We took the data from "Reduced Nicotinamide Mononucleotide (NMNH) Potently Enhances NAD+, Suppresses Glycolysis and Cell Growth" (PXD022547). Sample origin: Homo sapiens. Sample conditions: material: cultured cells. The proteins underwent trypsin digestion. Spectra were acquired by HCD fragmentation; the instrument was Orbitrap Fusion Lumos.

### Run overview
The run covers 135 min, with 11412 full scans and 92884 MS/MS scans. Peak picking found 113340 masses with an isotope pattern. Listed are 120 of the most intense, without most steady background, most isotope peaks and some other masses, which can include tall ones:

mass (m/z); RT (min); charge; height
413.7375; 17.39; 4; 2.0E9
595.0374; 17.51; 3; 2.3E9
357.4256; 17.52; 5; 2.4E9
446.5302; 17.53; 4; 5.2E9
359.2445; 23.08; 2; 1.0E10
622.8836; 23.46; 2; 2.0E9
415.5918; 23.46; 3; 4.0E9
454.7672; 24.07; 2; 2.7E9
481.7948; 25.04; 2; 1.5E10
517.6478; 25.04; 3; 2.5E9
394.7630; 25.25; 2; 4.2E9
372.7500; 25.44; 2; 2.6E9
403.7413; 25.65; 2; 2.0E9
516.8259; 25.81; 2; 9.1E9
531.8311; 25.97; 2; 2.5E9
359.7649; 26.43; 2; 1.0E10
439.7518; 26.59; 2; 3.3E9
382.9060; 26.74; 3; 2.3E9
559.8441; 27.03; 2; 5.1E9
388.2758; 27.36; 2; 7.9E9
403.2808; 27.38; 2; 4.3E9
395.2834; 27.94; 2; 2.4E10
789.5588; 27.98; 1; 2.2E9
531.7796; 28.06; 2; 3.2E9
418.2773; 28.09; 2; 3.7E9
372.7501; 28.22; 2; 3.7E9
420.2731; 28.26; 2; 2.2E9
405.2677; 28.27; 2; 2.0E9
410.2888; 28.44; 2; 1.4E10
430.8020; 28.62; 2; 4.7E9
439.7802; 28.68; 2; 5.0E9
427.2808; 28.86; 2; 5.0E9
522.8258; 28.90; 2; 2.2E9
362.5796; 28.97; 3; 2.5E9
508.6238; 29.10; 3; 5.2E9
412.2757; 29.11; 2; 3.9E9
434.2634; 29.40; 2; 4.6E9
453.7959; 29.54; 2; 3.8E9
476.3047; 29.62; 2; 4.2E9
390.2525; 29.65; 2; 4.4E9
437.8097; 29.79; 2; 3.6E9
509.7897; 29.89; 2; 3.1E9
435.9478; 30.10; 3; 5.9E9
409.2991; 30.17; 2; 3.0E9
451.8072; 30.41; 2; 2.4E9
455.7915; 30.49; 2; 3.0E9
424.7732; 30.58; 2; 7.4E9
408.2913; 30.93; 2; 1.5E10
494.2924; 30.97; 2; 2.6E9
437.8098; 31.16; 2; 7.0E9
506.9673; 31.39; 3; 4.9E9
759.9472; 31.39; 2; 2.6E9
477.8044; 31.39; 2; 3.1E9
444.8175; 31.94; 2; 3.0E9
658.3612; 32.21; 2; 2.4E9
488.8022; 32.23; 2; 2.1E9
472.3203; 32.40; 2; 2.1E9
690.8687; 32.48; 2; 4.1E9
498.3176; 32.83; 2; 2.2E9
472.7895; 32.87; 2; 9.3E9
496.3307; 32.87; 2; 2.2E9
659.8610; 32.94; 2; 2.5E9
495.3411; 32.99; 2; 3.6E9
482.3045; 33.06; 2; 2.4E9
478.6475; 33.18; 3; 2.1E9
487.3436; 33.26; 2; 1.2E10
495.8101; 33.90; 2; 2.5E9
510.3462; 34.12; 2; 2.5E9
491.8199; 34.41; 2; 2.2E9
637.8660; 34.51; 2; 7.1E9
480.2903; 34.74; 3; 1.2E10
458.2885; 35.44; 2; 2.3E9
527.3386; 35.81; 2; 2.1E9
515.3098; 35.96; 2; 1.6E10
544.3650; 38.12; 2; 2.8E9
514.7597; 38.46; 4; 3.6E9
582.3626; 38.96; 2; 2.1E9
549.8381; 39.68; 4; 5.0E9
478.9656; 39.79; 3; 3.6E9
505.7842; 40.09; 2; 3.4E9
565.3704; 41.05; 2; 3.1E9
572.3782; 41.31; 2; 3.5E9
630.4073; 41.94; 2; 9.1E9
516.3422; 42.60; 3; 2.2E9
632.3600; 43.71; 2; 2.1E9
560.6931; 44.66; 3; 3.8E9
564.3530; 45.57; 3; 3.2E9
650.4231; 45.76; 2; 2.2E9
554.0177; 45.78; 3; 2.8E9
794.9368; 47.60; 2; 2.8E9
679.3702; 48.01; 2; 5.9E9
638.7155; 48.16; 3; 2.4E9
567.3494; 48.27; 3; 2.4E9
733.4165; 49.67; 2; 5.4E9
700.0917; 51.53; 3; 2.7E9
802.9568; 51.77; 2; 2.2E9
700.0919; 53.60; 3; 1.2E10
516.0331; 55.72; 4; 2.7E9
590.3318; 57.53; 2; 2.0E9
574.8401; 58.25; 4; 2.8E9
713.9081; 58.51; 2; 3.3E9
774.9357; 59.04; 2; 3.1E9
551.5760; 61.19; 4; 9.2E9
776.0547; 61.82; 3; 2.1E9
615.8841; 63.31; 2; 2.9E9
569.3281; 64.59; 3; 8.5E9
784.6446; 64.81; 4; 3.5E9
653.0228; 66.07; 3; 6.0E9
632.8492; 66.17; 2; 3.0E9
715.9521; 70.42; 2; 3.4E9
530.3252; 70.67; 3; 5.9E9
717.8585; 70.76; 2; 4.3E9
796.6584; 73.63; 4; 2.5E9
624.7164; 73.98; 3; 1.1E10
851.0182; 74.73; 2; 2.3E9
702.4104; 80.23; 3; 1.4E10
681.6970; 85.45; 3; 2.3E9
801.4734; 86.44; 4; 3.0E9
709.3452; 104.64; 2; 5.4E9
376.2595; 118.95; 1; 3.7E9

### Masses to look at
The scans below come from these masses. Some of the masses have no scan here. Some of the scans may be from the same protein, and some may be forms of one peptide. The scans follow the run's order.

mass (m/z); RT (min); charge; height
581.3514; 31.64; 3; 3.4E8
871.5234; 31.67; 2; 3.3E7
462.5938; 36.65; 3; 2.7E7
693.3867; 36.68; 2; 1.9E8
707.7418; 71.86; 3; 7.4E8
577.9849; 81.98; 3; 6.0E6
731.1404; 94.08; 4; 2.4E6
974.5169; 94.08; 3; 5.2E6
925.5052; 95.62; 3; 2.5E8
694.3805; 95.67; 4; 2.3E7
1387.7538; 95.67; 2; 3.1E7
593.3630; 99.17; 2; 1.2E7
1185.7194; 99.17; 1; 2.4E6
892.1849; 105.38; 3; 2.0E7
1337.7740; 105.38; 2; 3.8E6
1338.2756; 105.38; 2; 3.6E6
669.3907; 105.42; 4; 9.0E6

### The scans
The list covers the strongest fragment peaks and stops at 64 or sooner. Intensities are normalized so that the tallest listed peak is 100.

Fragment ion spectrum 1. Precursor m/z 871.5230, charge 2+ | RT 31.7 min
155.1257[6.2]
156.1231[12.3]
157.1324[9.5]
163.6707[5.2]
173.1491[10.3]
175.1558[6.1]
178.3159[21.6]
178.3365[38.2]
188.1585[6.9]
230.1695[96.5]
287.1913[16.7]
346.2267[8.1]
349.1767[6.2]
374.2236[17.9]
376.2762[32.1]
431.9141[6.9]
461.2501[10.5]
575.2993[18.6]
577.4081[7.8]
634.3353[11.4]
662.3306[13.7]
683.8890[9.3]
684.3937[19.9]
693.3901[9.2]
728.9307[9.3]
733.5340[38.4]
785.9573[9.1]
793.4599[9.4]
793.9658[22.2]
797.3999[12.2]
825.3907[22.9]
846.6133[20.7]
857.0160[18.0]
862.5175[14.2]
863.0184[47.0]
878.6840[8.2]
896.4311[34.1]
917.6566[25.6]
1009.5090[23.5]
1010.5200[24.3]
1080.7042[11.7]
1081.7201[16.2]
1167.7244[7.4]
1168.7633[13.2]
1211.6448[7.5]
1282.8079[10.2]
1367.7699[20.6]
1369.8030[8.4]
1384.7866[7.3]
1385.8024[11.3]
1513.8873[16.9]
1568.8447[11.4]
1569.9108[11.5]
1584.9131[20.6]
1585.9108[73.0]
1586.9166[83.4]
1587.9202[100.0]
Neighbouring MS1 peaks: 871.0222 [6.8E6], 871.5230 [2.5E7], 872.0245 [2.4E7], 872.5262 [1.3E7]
Labelled peaks: 376.2762 y1 +K[TMT6plex] | 733.5340 y2 +K[TMT6plex] | 846.6133 y3 +I | 917.6566 y4 +A | 1080.7042 y5 +Y | 287.1913 b1 +[TMT6plex]-G | 374.2236 b2 +S | 461.2501 b3 +S | 575.2993 b4 +N | 662.3306 b5 +S | 825.3907 b6 +Y | 896.4311 b7 +A | 1009.5090 b8 +I | 683.8890 b9^2+ +K[TMT6plex] | 346.2267 a2 | 634.3353 a5 | 797.3999 a6 | 862.5175 precursor-H2O^2+ | 863.0184 precursor-NH3^2+ | 230.1695 intact tag | 1010.5200 b8 M+1
Proposed peptides: {"[TMT6plex]-GSSNSYAIK[TMT6plex]K[TMT6plex]": "very strong, 99%"}

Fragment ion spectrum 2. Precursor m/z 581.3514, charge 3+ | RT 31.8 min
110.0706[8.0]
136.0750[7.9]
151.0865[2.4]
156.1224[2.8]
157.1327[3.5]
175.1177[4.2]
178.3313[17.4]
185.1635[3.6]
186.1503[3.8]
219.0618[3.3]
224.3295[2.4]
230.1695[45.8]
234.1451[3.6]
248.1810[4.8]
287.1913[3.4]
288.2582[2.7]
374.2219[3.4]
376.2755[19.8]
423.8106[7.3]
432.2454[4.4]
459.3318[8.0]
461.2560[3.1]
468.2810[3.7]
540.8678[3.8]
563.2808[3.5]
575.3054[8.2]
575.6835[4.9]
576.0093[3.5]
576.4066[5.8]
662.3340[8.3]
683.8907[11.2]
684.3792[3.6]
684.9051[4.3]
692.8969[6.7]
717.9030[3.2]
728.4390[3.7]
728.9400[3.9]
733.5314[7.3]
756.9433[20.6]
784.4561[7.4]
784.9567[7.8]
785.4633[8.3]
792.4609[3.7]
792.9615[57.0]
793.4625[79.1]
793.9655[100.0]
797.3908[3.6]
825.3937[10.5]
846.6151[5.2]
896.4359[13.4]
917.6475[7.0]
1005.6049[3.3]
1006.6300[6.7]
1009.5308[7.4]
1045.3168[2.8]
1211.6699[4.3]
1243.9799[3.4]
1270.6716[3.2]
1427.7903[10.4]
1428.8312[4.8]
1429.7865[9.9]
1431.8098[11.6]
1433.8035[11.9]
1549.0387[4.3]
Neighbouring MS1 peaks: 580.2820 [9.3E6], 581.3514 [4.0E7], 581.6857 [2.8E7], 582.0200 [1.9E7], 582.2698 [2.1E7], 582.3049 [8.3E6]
The same neutral mass as scan 1, in a different charge state and at about the same time. The peaks in common include scan 1's b6, b7, b8, b9^2+, y1, y2, y3 and y4.
Labelled peaks: 376.2755 y1 +K[TMT6plex] | 733.5314 y2 +K[TMT6plex] | 846.6151 y3 +I | 423.8106 y3^2+ | 917.6475 y4 +A | 459.3318 y4^2+ | 540.8678 y5^2+ +Y | 684.9051 y8^2+ +SNS | 728.4390 y9^2+ +S | 287.1913 b1 +[TMT6plex]-G | 374.2219 b2 +S | 461.2560 b3 +S | 575.3054 b4 +N | 662.3340 b5 +S | 825.3937 b6 +Y | 896.4359 b7 +A | 1009.5308 b8 +I | 683.8907 b9^2+ +K[TMT6plex] | 575.6835 precursor-NH3^3+ | 136.0750 immonium Y | 230.1695 intact tag | 728.9400 y9^2+ M+1
Proposed peptides: {"[TMT6plex]-GSSNSYAIK[TMT6plex]K[TMT6plex]": "very strong, 99%"}

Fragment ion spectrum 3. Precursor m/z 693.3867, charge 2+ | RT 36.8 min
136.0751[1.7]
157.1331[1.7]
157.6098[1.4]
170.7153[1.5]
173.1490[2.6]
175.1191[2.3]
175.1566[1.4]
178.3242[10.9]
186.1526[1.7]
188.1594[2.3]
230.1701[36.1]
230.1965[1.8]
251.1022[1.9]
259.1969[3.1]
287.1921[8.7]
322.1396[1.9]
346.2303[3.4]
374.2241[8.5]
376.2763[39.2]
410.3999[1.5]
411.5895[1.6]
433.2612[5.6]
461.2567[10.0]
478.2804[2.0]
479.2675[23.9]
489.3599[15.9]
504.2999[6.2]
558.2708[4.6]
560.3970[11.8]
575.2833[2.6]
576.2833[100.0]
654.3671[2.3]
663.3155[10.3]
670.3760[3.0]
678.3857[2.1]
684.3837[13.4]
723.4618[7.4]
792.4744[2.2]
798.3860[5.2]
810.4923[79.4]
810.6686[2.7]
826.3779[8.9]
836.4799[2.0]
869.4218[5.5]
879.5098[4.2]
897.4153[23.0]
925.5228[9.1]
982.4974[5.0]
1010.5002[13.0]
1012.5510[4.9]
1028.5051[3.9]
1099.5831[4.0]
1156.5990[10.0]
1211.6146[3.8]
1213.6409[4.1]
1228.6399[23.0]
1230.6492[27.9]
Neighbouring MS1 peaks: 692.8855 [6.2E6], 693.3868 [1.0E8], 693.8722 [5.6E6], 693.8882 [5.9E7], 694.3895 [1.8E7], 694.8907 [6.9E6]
Relative to scan 1, this peptide measures about 356.27 Da lighter. Recurring here: that scan's b1, b2, b3 and y1.
Labelled peaks: 376.2763 y1 +K[TMT6plex] | 489.3599 y2 +I | 560.3970 y3 +A | 723.4618 y4 +Y | 810.4923 y5 +S | 925.5228 y6 +N[Deamidated] | 1012.5510 y7 +S | 1099.5831 y8 +S | 287.1921 b1 +[TMT6plex]-G | 374.2241 b2 +S | 461.2567 b3 +S | 576.2833 b4 +N[Deamidated] | 663.3155 b5 +S | 826.3779 b6 +Y | 897.4153 b7 +A | 1010.5002 b8 +I | 558.2708 b4-H2O | 259.1969 a1 | 346.2303 a2 | 433.2612 a3 | 798.3860 a6 | 869.4218 a7 | 684.3837 precursor-H2O^2+ | 251.1022 int SY | 322.1396 int SYA | 136.0751 immonium Y | 230.1701 intact tag
Proposed peptides: {"[TMT6plex]-GSSN[Deamidated]SYAIK[TMT6plex]": "very strong, 99%"}

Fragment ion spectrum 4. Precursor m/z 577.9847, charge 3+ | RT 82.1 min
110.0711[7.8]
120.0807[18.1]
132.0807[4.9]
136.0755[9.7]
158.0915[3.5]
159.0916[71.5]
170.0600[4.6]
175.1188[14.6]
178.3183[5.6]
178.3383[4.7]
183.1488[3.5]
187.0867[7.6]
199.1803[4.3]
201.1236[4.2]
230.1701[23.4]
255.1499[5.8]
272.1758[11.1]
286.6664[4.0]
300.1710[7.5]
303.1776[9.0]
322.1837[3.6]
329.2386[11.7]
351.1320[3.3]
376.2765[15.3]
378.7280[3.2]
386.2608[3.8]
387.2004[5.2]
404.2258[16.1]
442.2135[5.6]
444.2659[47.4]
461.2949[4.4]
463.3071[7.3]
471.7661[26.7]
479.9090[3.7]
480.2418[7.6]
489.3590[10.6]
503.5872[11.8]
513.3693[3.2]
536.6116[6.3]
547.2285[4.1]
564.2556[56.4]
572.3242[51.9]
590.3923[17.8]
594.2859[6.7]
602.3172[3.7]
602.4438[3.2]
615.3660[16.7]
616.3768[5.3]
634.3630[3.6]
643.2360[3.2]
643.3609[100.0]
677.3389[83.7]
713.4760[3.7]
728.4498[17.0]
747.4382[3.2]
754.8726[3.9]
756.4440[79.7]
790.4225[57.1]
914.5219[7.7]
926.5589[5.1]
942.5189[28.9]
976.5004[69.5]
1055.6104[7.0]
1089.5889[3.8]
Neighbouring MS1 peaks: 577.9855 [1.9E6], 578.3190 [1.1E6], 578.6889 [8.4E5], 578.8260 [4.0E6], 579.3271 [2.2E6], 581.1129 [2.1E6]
Labelled peaks: 175.1188 y1 +R | 303.1776 y3 +GA | 404.2258 y4 +T | 564.2556 y5 +C[Carbamidomethyl] | 677.3389 y6 +L | 790.4225 y7 +L | 976.5004 y8 +W | 1089.5889 y9 +I | 329.2386 b1 +[TMT6plex]-V | 444.2659 b2 +N[Deamidated] | 572.3242 b3 +Q | 643.3609 b4 +A | 756.4440 b5 +I | 942.5189 b6 +W | 1055.6104 b7 +L | 158.0915 y1-NH3 | 387.2004 y4-NH3 | 547.2285 y5-NH3 | 480.2418 y8-NH3^2+ | 615.3660 a4 | 728.4498 a5 | 272.1758 int IW-CO | 300.1710 int IW | 159.0916 immonium W | 230.1701 intact tag
Proposed peptides: {"[TMT6plex]-VN[Deamidated]QAIWLLC[Carbamidomethyl]TGAR": "very strong, 99%"}

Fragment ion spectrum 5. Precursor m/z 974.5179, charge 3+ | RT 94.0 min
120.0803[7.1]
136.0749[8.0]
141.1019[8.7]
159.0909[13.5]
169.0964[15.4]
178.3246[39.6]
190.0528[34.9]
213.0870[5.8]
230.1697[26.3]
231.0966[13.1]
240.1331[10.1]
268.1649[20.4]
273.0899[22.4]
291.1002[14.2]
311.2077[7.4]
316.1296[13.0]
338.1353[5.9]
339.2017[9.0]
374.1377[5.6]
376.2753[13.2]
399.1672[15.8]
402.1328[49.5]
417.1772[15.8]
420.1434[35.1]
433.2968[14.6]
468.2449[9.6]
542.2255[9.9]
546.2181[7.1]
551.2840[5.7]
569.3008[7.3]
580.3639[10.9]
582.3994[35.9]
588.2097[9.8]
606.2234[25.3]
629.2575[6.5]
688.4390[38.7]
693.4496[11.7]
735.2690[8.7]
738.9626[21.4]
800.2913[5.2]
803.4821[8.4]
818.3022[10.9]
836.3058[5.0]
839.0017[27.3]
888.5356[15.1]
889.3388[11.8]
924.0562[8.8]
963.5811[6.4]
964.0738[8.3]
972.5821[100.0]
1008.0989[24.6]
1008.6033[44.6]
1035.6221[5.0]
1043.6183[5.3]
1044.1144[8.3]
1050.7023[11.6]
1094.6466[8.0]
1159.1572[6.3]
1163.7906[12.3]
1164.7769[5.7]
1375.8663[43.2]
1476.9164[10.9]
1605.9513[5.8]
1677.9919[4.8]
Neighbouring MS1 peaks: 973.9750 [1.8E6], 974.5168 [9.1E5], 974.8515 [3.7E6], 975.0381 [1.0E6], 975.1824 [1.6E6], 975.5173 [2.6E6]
Labelled peaks: 376.2753 y1 +K[TMT6plex] | 433.2968 y2 +G | 580.3639 y3 +F | 693.4496 y4 +L | 1050.7023 y5 +K[TMT6plex] | 1163.7906 y6 +I | 582.3994 y6^2+ | 1375.8663 y8 +PD | 688.4390 y8^2+ | 1476.9164 y9 +T | 738.9626 y9^2+ | 1605.9513 y10 +E | 803.4821 y10^2+ | 839.0017 y11^2+ +A | 888.5356 y12^2+ +V | 924.0562 y13^2+ +A | 972.5821 y14^2+ +P | 1008.0989 y15^2+ +A | 1043.6183 y16^2+ +A | 190.0528 b1 +[Acetyl]-M[Oxidation] | 291.1002 b2 +T | 420.1434 b3 +E | 606.2234 b4 +W | 735.2690 b5 +E | 836.3058 b6 +T | 963.5811 y14-H2O^2+ | 964.0738 y14-NH3^2+ | 273.0899 b2-H2O | 402.1328 b3-H2O | 542.2255 b4-CH4SO | 588.2097 b4-H2O | 818.3022 b6-H2O | 889.3388 b7-H2O | 141.1019 int AP-CO | 169.0964 int AP | 213.0870 int PD | 231.0966 int TE | 240.1331 int AAP | 268.1649 int PAV | 316.1296 int EW | 339.2017 int APAV | 399.1672 int TEW-H2O | 417.1772 int TEW | 468.2449 int PAVAE | 546.2181 int TEWE | 120.0803 immonium F | 159.0909 immonium W | 230.1697 intact tag | 1008.6033 y15^2+ M+1 | 1044.1144 y16^2+ M+1
Proposed peptides: {"[Acetyl]-M[Oxidation]TEWETAAPAVAETPDIK[TMT6plex]LFGK[TMT6plex]": "very strong, 99%"}

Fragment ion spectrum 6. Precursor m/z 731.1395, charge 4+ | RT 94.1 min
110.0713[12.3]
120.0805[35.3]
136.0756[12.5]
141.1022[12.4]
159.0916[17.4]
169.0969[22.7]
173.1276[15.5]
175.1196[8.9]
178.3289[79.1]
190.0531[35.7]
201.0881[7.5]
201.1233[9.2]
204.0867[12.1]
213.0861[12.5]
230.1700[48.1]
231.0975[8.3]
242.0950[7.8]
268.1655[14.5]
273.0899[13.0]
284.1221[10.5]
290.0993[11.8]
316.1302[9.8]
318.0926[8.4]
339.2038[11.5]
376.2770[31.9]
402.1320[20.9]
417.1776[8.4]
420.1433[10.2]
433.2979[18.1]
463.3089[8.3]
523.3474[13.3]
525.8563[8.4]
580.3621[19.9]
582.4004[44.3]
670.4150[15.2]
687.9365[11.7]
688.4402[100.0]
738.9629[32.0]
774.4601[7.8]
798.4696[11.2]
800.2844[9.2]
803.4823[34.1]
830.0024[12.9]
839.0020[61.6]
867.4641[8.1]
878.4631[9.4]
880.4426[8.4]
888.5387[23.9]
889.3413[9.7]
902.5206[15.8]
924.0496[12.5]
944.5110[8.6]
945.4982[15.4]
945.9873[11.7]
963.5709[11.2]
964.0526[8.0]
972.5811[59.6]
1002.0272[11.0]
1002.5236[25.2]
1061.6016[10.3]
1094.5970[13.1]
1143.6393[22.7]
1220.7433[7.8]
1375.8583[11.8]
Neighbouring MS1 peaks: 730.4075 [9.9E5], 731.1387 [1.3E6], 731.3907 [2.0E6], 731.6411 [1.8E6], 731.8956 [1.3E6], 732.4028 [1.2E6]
Same neutral mass as scan 5, at another charge and at about the same time. Recurring here: that scan's y8, y8^2+, y9^2+, y10^2+, y11^2+, y12^2+, y13^2+ and y14^2+.
Labelled peaks: 376.2770 y1 +K[TMT6plex] | 433.2979 y2 +G | 580.3621 y3 +F | 525.8563 y5^2+ +K[TMT6plex]L | 582.4004 y6^2+ +I | 1375.8583 y8 +PD | 688.4402 y8^2+ | 738.9629 y9^2+ +T | 803.4823 y10^2+ +E | 839.0020 y11^2+ +A | 888.5387 y12^2+ +V | 924.0496 y13^2+ +A | 972.5811 y14^2+ +P | 190.0531 b1 +[Acetyl]-M[Oxidation] | 420.1433 b3 +TE | 830.0024 y11-H2O^2+ | 963.5709 y14-H2O^2+ | 273.0899 b2-H2O | 402.1320 b3-H2O | 889.3413 b7-H2O | 141.1022 int AP-CO | 169.0969 int AP | 201.0881 int AE | 213.0861 int PD | 231.0975 int TE | 268.1655 int PAV | 316.1302 int EW | 339.2038 int APAV | 417.1776 int TEW | 120.0805 immonium F | 159.0916 immonium W | 230.1700 intact tag
Proposed peptides: {"[Acetyl]-M[Oxidation]TEWETAAPAVAETPDIK[TMT6plex]LFGK[TMT6plex]": "very strong, 99%"}

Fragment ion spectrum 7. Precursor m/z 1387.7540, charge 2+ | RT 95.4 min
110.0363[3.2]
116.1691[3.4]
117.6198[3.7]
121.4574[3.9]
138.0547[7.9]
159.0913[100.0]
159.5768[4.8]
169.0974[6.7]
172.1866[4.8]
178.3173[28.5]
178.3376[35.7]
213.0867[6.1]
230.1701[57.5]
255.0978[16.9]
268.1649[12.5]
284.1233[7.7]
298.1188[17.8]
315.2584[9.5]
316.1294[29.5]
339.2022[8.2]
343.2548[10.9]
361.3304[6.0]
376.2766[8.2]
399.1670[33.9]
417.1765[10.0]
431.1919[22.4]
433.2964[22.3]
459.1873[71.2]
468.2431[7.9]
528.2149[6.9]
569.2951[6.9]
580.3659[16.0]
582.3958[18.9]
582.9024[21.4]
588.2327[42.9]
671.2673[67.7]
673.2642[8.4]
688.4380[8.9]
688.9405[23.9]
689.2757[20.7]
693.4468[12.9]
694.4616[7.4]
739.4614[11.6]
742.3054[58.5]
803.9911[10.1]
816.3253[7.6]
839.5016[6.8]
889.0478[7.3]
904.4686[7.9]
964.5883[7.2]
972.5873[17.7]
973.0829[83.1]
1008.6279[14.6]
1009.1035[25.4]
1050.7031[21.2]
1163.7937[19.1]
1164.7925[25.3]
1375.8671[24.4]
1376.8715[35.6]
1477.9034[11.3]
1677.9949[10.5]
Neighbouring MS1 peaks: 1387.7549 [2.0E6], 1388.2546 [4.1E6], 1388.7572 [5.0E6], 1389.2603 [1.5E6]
Compared with scan 6, the neutral mass is about 147.04 Da lighter. Recurring here: scan 6's y1, y2, y3, y8 and y14^2+.
Labelled peaks: 376.2766 y1 +K[TMT6plex] | 433.2964 y2 +G | 580.3659 y3 +F | 693.4468 y4 +L | 1050.7031 y5 +K[TMT6plex] | 1163.7937 y6 +I | 1375.8671 y8 +PD | 972.5873 y14^2+ | 459.1873 b3 +[Acetyl]-TEW | 588.2327 b4 +E | 689.2757 b5 +T | 255.0978 b2-H2O | 671.2673 b5-H2O | 742.3054 b6-H2O | 431.1919 a3 | 169.0974 int AP | 213.0867 int PD | 268.1649 int PAV | 298.1188 int EW-H2O | 316.1294 int EW | 339.2022 int APAV | 399.1670 int WET-H2O | 417.1765 int WET | 468.2431 int PAVAE | 569.2951 int PAVAET | 159.0913 immonium W | 230.1701 intact tag | 1164.7925 y6 M+1 | 1376.8715 y8 M+1
Proposed peptides: {"[Acetyl]-TEWETAAPAVAETPDIK[TMT6plex]LFGK[TMT6plex]": "very strong, 99%"}

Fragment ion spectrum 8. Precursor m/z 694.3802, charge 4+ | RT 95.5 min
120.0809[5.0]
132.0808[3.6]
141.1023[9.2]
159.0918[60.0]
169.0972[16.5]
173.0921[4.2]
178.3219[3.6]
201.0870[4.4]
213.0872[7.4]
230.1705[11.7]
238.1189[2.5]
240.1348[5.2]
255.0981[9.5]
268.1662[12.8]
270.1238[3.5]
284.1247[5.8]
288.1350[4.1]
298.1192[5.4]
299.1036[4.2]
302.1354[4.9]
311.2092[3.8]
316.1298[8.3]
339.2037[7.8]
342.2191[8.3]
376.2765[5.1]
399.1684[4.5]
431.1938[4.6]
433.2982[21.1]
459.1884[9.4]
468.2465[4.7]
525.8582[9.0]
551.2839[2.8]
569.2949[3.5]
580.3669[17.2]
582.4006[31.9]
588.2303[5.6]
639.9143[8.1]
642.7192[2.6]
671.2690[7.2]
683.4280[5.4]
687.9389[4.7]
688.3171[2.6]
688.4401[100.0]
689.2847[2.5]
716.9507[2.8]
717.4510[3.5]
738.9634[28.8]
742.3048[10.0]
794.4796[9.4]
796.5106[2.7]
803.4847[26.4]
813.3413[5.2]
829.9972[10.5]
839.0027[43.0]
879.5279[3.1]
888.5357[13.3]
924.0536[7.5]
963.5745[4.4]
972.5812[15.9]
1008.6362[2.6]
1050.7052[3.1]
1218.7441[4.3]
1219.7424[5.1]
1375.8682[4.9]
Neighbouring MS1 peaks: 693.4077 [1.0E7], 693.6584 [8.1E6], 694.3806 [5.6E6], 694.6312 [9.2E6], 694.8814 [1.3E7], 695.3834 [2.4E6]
Same neutral mass as scan 7, in a different charge state and at about the same time. Shared peaks include scan 7's b4, b5, y1, y2, y3, y5, y8 and y14^2+.
Labelled peaks: 376.2765 y1 +K[TMT6plex] | 433.2982 y2 +G | 580.3669 y3 +F | 1050.7052 y5 +K[TMT6plex]L | 525.8582 y5^2+ | 582.4006 y6^2+ +I | 639.9143 y7^2+ +D | 1375.8682 y8 +P | 688.4401 y8^2+ | 738.9634 y9^2+ +T | 803.4847 y10^2+ +E | 839.0027 y11^2+ +A | 888.5357 y12^2+ +V | 924.0536 y13^2+ +A | 972.5812 y14^2+ +P | 459.1884 b3 +[Acetyl]-TEW | 588.2303 b4 +E | 689.2847 b5 +T | 794.4796 y10-H2O^2+ | 829.9972 y11-H2O^2+ | 879.5279 y12-H2O^2+ | 963.5745 y14-H2O^2+ | 255.0981 b2-H2O | 671.2690 b5-H2O | 742.3048 b6-H2O | 813.3413 b7-H2O | 431.1938 a3 | 141.1023 int AP-CO | 169.0972 int AP | 173.0921 int TA | 201.0870 int AE | 213.0872 int PD | 240.1348 int AAP | 268.1662 int PAV | 284.1247 int ETA-H2O | 288.1350 int EW-CO | 298.1192 int EW-H2O | 302.1354 int ETA | 316.1298 int EW | 339.2037 int APAV | 468.2465 int PAVAE | 569.2949 int PAVAET | 683.4280 int PDIK[TMT6plex] | 796.5106 int PDIK[TMT6plex]L | 120.0809 immonium F | 159.0918 immonium W | 230.1705 intact tag
Proposed peptides: {"[Acetyl]-TEWETAAPAVAETPDIK[TMT6plex]LFGK[TMT6plex]": "very strong, 99%"}

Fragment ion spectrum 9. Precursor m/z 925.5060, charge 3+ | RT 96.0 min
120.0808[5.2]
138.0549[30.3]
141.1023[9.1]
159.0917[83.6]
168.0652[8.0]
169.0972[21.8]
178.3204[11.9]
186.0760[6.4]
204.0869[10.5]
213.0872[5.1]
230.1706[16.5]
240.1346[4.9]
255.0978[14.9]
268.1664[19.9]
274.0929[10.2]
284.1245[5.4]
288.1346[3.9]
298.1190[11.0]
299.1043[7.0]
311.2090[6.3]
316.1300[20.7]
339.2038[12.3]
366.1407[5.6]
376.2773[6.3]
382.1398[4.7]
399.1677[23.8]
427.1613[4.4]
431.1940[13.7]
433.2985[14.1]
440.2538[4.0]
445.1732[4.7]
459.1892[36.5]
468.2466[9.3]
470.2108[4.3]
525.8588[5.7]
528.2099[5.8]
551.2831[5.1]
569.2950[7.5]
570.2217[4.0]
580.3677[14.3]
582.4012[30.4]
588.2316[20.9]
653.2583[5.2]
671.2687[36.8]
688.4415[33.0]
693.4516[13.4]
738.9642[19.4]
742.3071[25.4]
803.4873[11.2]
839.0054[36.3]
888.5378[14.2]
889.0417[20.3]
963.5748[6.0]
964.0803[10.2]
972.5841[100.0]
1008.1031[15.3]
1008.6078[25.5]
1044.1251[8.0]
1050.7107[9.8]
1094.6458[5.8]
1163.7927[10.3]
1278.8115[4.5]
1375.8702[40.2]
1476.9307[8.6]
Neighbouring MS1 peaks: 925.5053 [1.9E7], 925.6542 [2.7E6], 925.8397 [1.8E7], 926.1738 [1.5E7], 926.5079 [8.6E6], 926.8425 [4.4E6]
Same neutral mass as scan 7, at another charge. Shared peaks include that scan's y1, y2, y3, y4, y5, y6, y8 and y14^2+.
Labelled peaks: 376.2773 y1 +K[TMT6plex] | 433.2985 y2 +G | 580.3677 y3 +F | 693.4516 y4 +L | 1050.7107 y5 +K[TMT6plex] | 525.8588 y5^2+ | 1163.7927 y6 +I | 582.4012 y6^2+ | 1278.8115 y7 +D | 1375.8702 y8 +P | 688.4415 y8^2+ | 1476.9307 y9 +T | 738.9642 y9^2+ | 803.4873 y10^2+ +E | 839.0054 y11^2+ +A | 888.5378 y12^2+ +V | 972.5841 y14^2+ +PA | 1008.1031 y15^2+ +A | 459.1892 b3 +[Acetyl]-TEW | 588.2316 b4 +E | 963.5748 y14-H2O^2+ | 964.0803 y14-NH3^2+ | 255.0978 b2-H2O | 570.2217 b4-H2O | 671.2687 b5-H2O | 742.3071 b6-H2O | 431.1940 a3 | 141.1023 int AP-CO | 169.0972 int AP | 213.0872 int PD | 240.1346 int AAP | 268.1664 int PAV | 288.1346 int EW-CO | 298.1190 int EW-H2O | 316.1300 int EW | 339.2038 int APAV | 427.1613 int EWE-H2O | 445.1732 int EWE | 468.2466 int PAVAE | 569.2950 int PAVAET | 120.0808 immonium F | 159.0917 immonium W | 230.1706 intact tag | 889.0417 y12^2+ M+1 | 1008.6078 y15^2+ M+1
Proposed peptides: {"[Acetyl]-TEWETAAPAVAETPDIK[TMT6plex]LFGK[TMT6plex]": "very strong, 99%"}

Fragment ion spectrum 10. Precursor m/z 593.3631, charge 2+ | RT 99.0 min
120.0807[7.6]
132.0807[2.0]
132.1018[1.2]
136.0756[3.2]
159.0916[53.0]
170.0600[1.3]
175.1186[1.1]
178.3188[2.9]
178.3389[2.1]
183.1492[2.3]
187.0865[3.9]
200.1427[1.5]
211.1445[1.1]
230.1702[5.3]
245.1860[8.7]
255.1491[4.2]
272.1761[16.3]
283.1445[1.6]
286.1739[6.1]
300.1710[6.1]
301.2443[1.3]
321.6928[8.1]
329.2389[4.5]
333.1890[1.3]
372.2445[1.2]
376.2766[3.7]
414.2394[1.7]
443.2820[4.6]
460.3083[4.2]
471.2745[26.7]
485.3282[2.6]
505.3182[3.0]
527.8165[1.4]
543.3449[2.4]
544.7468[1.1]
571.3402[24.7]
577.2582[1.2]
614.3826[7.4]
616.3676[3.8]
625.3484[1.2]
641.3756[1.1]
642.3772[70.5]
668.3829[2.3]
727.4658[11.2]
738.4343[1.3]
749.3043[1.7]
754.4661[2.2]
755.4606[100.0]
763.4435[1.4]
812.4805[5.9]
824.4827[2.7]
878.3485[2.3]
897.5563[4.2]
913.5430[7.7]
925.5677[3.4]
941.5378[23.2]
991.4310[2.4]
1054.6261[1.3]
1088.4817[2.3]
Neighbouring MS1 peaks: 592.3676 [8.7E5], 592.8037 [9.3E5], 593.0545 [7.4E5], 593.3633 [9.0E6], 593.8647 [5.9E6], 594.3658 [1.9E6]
Labelled peaks: 132.1018 y1 +L | 245.1860 y2 +L | 329.2389 b1 +[TMT6plex]-V | 443.2820 b2 +N | 571.3402 b3 +Q | 642.3772 b4 +A | 755.4606 b5 +I | 941.5378 b6 +W | 1054.6261 b7 +L | 625.3484 b4-NH3 | 738.4343 b5-NH3 | 301.2443 a1 | 543.3449 a3 | 614.3826 a4 | 727.4658 a5 | 913.5430 a6 | 272.1761 int IW-CO | 300.1710 int IW | 159.0916 immonium W | 230.1702 intact tag
Proposed peptides: {"[TMT6plex]-VNQAIWLL": "very strong, 99%"}

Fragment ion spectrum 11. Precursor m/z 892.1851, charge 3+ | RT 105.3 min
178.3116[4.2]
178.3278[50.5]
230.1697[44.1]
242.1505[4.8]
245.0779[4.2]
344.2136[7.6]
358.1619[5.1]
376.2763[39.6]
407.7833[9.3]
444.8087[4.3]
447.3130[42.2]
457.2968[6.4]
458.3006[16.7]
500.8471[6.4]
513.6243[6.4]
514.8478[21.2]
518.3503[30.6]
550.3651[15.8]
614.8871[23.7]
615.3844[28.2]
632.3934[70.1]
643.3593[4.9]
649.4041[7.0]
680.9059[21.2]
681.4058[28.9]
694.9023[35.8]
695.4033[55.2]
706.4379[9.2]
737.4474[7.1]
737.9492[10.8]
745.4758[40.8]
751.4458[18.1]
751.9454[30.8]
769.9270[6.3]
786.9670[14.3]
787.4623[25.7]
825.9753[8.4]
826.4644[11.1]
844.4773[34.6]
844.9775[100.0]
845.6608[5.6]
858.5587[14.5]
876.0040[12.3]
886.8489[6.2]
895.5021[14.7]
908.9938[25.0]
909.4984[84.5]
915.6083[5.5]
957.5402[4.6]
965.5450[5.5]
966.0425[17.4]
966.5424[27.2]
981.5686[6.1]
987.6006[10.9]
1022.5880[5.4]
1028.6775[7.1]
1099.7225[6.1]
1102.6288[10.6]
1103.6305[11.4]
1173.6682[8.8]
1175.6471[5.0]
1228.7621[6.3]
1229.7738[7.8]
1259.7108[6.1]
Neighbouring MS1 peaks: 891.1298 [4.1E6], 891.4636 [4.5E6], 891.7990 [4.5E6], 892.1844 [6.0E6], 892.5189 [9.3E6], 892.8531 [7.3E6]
Labelled peaks: 376.2763 y1 +K[TMT6plex] | 447.3130 y2 +A | 518.3503 y3 +A | 632.3934 y4 +N | 745.4758 y5 +I | 858.5587 y6 +L | 987.6006 y7 +E | 1102.6288 y8 +D | 1173.6682 y9 +A | 344.2136 b1 +[TMT6plex]-N | 457.2968 b2 +I | 407.7833 b3^2+ +K[TMT6plex] | 915.6083 b4 +T | 458.3006 b4^2+ | 1028.6775 b5 +I | 514.8478 b5^2+ | 1099.7225 b6 +A | 550.3651 b6^2+ | 1228.7621 b7 +E | 614.8871 b7^2+ | 694.9023 b8^2+ +C[Carbamidomethyl] | 751.4458 b9^2+ +L | 786.9670 b10^2+ +A | 844.4773 b11^2+ +D | 908.9938 b12^2+ +E | 965.5450 b13^2+ +L | 245.0779 int DE | 358.1619 int DEL | 230.1697 intact tag | 615.3844 b7^2+ M+1 | 695.4033 b8^2+ M+1 | 751.9454 b9^2+ M+1 | 787.4623 b10^2+ M+1 | 1103.6305 y8 M+1 | 1229.7738 b7 M+1
Proposed peptides: {"[TMT6plex]-NIK[TMT6plex]TIAEC[Carbamidomethyl]LADELINAAK[TMT6plex]": "very strong, 99%"}

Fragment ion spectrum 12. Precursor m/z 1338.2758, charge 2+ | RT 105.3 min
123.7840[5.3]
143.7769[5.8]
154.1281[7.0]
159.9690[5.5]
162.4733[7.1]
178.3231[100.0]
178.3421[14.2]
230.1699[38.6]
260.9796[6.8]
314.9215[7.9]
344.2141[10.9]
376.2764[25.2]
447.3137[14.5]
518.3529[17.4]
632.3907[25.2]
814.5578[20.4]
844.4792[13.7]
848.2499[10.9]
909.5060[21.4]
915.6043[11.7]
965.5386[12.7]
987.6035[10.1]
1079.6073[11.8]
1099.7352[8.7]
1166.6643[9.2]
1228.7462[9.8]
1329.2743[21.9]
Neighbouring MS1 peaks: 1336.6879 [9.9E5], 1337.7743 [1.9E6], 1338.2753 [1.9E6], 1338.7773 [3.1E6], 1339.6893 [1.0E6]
Labelled peaks: 376.2764 y1 +K[TMT6plex] | 447.3137 y2 +A | 518.3529 y3 +A | 632.3907 y4 +N | 987.6035 y7 +ELI | 344.2141 b1 +[TMT6plex]-N | 814.5578 b3 +IK[TMT6plex] | 915.6043 b4 +T | 1099.7352 b6 +IA | 844.4792 b11^2+ | 965.5386 b13^2+ +EL | 1329.2743 precursor-NH3^2+ | 230.1699 intact tag
Proposed peptides: {"[TMT6plex]-NIK[TMT6plex]TIAEC[Carbamidomethyl]LADELINAAK[TMT6plex] with an M+1 precursor": "very strong, 99%"}

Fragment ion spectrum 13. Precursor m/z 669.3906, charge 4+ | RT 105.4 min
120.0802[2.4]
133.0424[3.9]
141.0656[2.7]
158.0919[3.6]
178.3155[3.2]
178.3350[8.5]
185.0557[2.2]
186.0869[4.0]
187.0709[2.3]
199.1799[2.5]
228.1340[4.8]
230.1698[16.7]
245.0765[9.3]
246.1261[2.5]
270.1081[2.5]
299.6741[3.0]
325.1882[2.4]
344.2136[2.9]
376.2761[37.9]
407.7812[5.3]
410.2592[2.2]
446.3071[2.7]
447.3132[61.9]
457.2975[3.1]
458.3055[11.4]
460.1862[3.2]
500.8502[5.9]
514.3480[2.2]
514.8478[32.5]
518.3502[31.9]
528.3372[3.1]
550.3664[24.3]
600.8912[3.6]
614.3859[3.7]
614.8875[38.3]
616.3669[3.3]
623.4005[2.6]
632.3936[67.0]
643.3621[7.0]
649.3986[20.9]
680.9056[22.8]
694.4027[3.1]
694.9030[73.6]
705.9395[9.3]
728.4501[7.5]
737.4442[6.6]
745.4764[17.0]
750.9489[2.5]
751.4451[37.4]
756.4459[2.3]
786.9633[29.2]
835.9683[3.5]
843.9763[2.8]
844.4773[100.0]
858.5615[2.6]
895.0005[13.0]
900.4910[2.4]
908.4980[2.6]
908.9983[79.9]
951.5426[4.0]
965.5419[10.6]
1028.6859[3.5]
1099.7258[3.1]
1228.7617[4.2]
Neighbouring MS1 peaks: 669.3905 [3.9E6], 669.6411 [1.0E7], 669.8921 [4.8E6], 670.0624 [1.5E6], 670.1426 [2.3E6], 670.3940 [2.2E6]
The same neutral mass as scan 11, in a different charge state and at about the same time. Shared peaks include that scan's b12^2+, b13^2+, y1, y2, y3, y4, y5 and y6.
Labelled peaks: 376.2761 y1 +K[TMT6plex] | 447.3132 y2 +A | 518.3502 y3 +A | 632.3936 y4 +N | 745.4764 y5 +I | 858.5615 y6 +L | 344.2136 b1 +[TMT6plex]-N | 457.2975 b2 +I | 407.7812 b3^2+ +K[TMT6plex] | 458.3055 b4^2+ +T | 1028.6859 b5 +I | 514.8478 b5^2+ | 1099.7258 b6 +A | 550.3664 b6^2+ | 1228.7617 b7 +E | 614.8875 b7^2+ | 694.9030 b8^2+ +C[Carbamidomethyl] | 751.4451 b9^2+ +L | 786.9633 b10^2+ +A | 844.4773 b11^2+ +D | 908.9983 b12^2+ +E | 965.5419 b13^2+ +L | 614.3859 y4-H2O | 728.4501 y5-NH3 | 835.9683 b11-NH3^2+ | 900.4910 b12-NH3^2+ | 158.0919 int NA-CO | 186.0869 int NA | 187.0709 int AD | 228.1340 int IN | 245.0765 int DE | 460.1862 int C[Carbamidomethyl]LAD | 133.0424 immonium C(cam) | 230.1698 intact tag
Proposed peptides: {"[TMT6plex]-NIK[TMT6plex]TIAEC[Carbamidomethyl]LADELINAAK[TMT6plex]": "very strong, 99%"}

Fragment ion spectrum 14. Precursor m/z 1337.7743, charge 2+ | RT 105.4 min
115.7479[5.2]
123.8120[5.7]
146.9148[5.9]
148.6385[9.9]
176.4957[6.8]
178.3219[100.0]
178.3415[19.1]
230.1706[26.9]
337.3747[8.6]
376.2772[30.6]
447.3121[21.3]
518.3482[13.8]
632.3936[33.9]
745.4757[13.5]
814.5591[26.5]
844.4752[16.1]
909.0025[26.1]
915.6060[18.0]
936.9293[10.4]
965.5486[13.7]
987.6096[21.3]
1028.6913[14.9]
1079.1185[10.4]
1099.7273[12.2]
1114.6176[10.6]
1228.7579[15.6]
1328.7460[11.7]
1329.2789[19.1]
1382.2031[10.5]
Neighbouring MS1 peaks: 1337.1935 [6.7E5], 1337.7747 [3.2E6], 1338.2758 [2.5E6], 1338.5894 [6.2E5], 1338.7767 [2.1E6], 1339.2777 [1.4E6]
Same neutral mass as scan 11, in a different charge state and at about the same time. Recurring here: scan 11's b12^2+, b13^2+, y1, y2, y3, y4, y5 and y7.
Labelled peaks: 376.2772 y1 +K[TMT6plex] | 447.3121 y2 +A | 518.3482 y3 +A | 632.3936 y4 +N | 745.4757 y5 +I | 987.6096 y7 +EL | 814.5591 b3 +[TMT6plex]-NIK[TMT6plex] | 915.6060 b4 +T | 1028.6913 b5 +I | 1099.7273 b6 +A | 1228.7579 b7 +E | 844.4752 b11^2+ | 909.0025 b12^2+ +E | 965.5486 b13^2+ +L | 1079.1185 b15^2+ +IN | 1114.6176 b16^2+ +A | 1328.7460 precursor-H2O^2+ | 1329.2789 precursor-NH3^2+ | 230.1706 intact tag
Proposed peptides: {"[TMT6plex]-NIK[TMT6plex]TIAEC[Carbamidomethyl]LADELINAAK[TMT6plex]": "very strong, 99%"}

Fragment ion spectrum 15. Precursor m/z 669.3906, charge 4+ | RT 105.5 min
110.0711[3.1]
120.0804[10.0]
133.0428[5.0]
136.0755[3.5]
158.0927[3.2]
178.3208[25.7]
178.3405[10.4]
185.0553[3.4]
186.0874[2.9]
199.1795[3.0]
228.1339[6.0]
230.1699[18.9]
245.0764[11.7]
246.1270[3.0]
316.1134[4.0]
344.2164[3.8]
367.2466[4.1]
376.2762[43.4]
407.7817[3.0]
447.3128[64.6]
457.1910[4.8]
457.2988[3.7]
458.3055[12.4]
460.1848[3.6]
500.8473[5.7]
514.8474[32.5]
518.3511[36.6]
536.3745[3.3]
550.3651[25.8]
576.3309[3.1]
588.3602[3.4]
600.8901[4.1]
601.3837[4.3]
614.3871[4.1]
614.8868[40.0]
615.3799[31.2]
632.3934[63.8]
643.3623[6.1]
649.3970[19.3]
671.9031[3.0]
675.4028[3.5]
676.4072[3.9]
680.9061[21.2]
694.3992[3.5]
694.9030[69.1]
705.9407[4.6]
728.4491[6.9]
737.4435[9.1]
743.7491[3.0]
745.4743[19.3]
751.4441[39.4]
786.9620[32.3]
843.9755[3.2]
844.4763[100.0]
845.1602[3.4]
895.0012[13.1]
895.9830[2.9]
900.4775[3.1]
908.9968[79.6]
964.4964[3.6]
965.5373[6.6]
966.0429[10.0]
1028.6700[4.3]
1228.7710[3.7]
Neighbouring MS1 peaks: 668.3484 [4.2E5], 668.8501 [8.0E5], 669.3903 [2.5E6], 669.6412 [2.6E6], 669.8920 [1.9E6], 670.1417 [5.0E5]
Same precursor as scan 13 and at about the same time. The peaks in common include scan 13's b11^2+, b12^2+, b13^2+, y1, y2, y3, y4 and y5.
Labelled peaks: 376.2762 y1 +K[TMT6plex] | 447.3128 y2 +A | 518.3511 y3 +A | 632.3934 y4 +N | 745.4743 y5 +I | 344.2164 b1 +[TMT6plex]-N | 457.2988 b2 +I | 407.7817 b3^2+ +K[TMT6plex] | 458.3055 b4^2+ +T | 514.8474 b5^2+ +I | 550.3651 b6^2+ +A | 1228.7710 b7 +E | 614.8868 b7^2+ | 694.9030 b8^2+ +C[Carbamidomethyl] | 751.4441 b9^2+ +L | 786.9620 b10^2+ +A | 844.4763 b11^2+ +D | 908.9968 b12^2+ +E | 965.5373 b13^2+ +L | 614.3871 y4-H2O | 728.4491 y5-NH3 | 900.4775 b12-NH3^2+ | 158.0927 int NA-CO | 186.0874 int NA | 228.1339 int IN | 245.0764 int DE | 316.1134 int ADE | 460.1848 int C[Carbamidomethyl]LAD | 133.0428 immonium C(cam) | 230.1699 intact tag | 966.0429 b13^2+ M+1
Proposed peptides: {"[TMT6plex]-NIK[TMT6plex]TIAEC[Carbamidomethyl]LADELINAAK[TMT6plex]": "very strong, 99%"}

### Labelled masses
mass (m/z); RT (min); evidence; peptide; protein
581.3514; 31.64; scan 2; [TMT6plex]-GSSNSYAIK[TMT6plex]K[TMT6plex]; RPS5
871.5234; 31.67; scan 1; [TMT6plex]-GSSNSYAIK[TMT6plex]K[TMT6plex]; RPS5
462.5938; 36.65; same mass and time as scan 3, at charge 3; [TMT6plex]-GSSN[Deamidated]SYAIK[TMT6plex]; RPS5
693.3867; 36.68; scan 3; [TMT6plex]-GSSN[Deamidated]SYAIK[TMT6plex]; RPS5
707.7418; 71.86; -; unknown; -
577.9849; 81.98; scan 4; [TMT6plex]-VN[Deamidated]QAIWLLC[Carbamidomethyl]TGAR; RPS5
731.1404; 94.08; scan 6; [Acetyl]-M[Oxidation]TEWETAAPAVAETPDIK[TMT6plex]LFGK[TMT6plex]; RPS5
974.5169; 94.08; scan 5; [Acetyl]-M[Oxidation]TEWETAAPAVAETPDIK[TMT6plex]LFGK[TMT6plex]; RPS5
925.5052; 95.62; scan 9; [Acetyl]-TEWETAAPAVAETPDIK[TMT6plex]LFGK[TMT6plex]; RPS5
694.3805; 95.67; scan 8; [Acetyl]-TEWETAAPAVAETPDIK[TMT6plex]LFGK[TMT6plex]; RPS5
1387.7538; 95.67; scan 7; [Acetyl]-TEWETAAPAVAETPDIK[TMT6plex]LFGK[TMT6plex]; RPS5
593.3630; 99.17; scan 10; [TMT6plex]-VNQAIWLL; RPS5
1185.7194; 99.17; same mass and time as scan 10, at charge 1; [TMT6plex]-VNQAIWLL; RPS5
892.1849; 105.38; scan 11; [TMT6plex]-NIK[TMT6plex]TIAEC[Carbamidomethyl]LADELINAAK[TMT6plex]; RPS5
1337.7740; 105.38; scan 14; [TMT6plex]-NIK[TMT6plex]TIAEC[Carbamidomethyl]LADELINAAK[TMT6plex]; RPS5
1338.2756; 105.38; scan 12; [TMT6plex]-NIK[TMT6plex]TIAEC[Carbamidomethyl]LADELINAAK[TMT6plex] with an M+1 precursor; RPS5
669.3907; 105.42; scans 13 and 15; [TMT6plex]-NIK[TMT6plex]TIAEC[Carbamidomethyl]LADELINAAK[TMT6plex]; RPS5

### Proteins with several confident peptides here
- Scans 1, 2, 3, 4, 5, 6, 7, 8, 9, 10, 11, 12, 13, 14 and 15: 7 peptides of Small ribosomal subunit protein uS7 (RPS5, P46782). These scans cover residues 1-22, 147-159 and 165-192 of its 204 residues.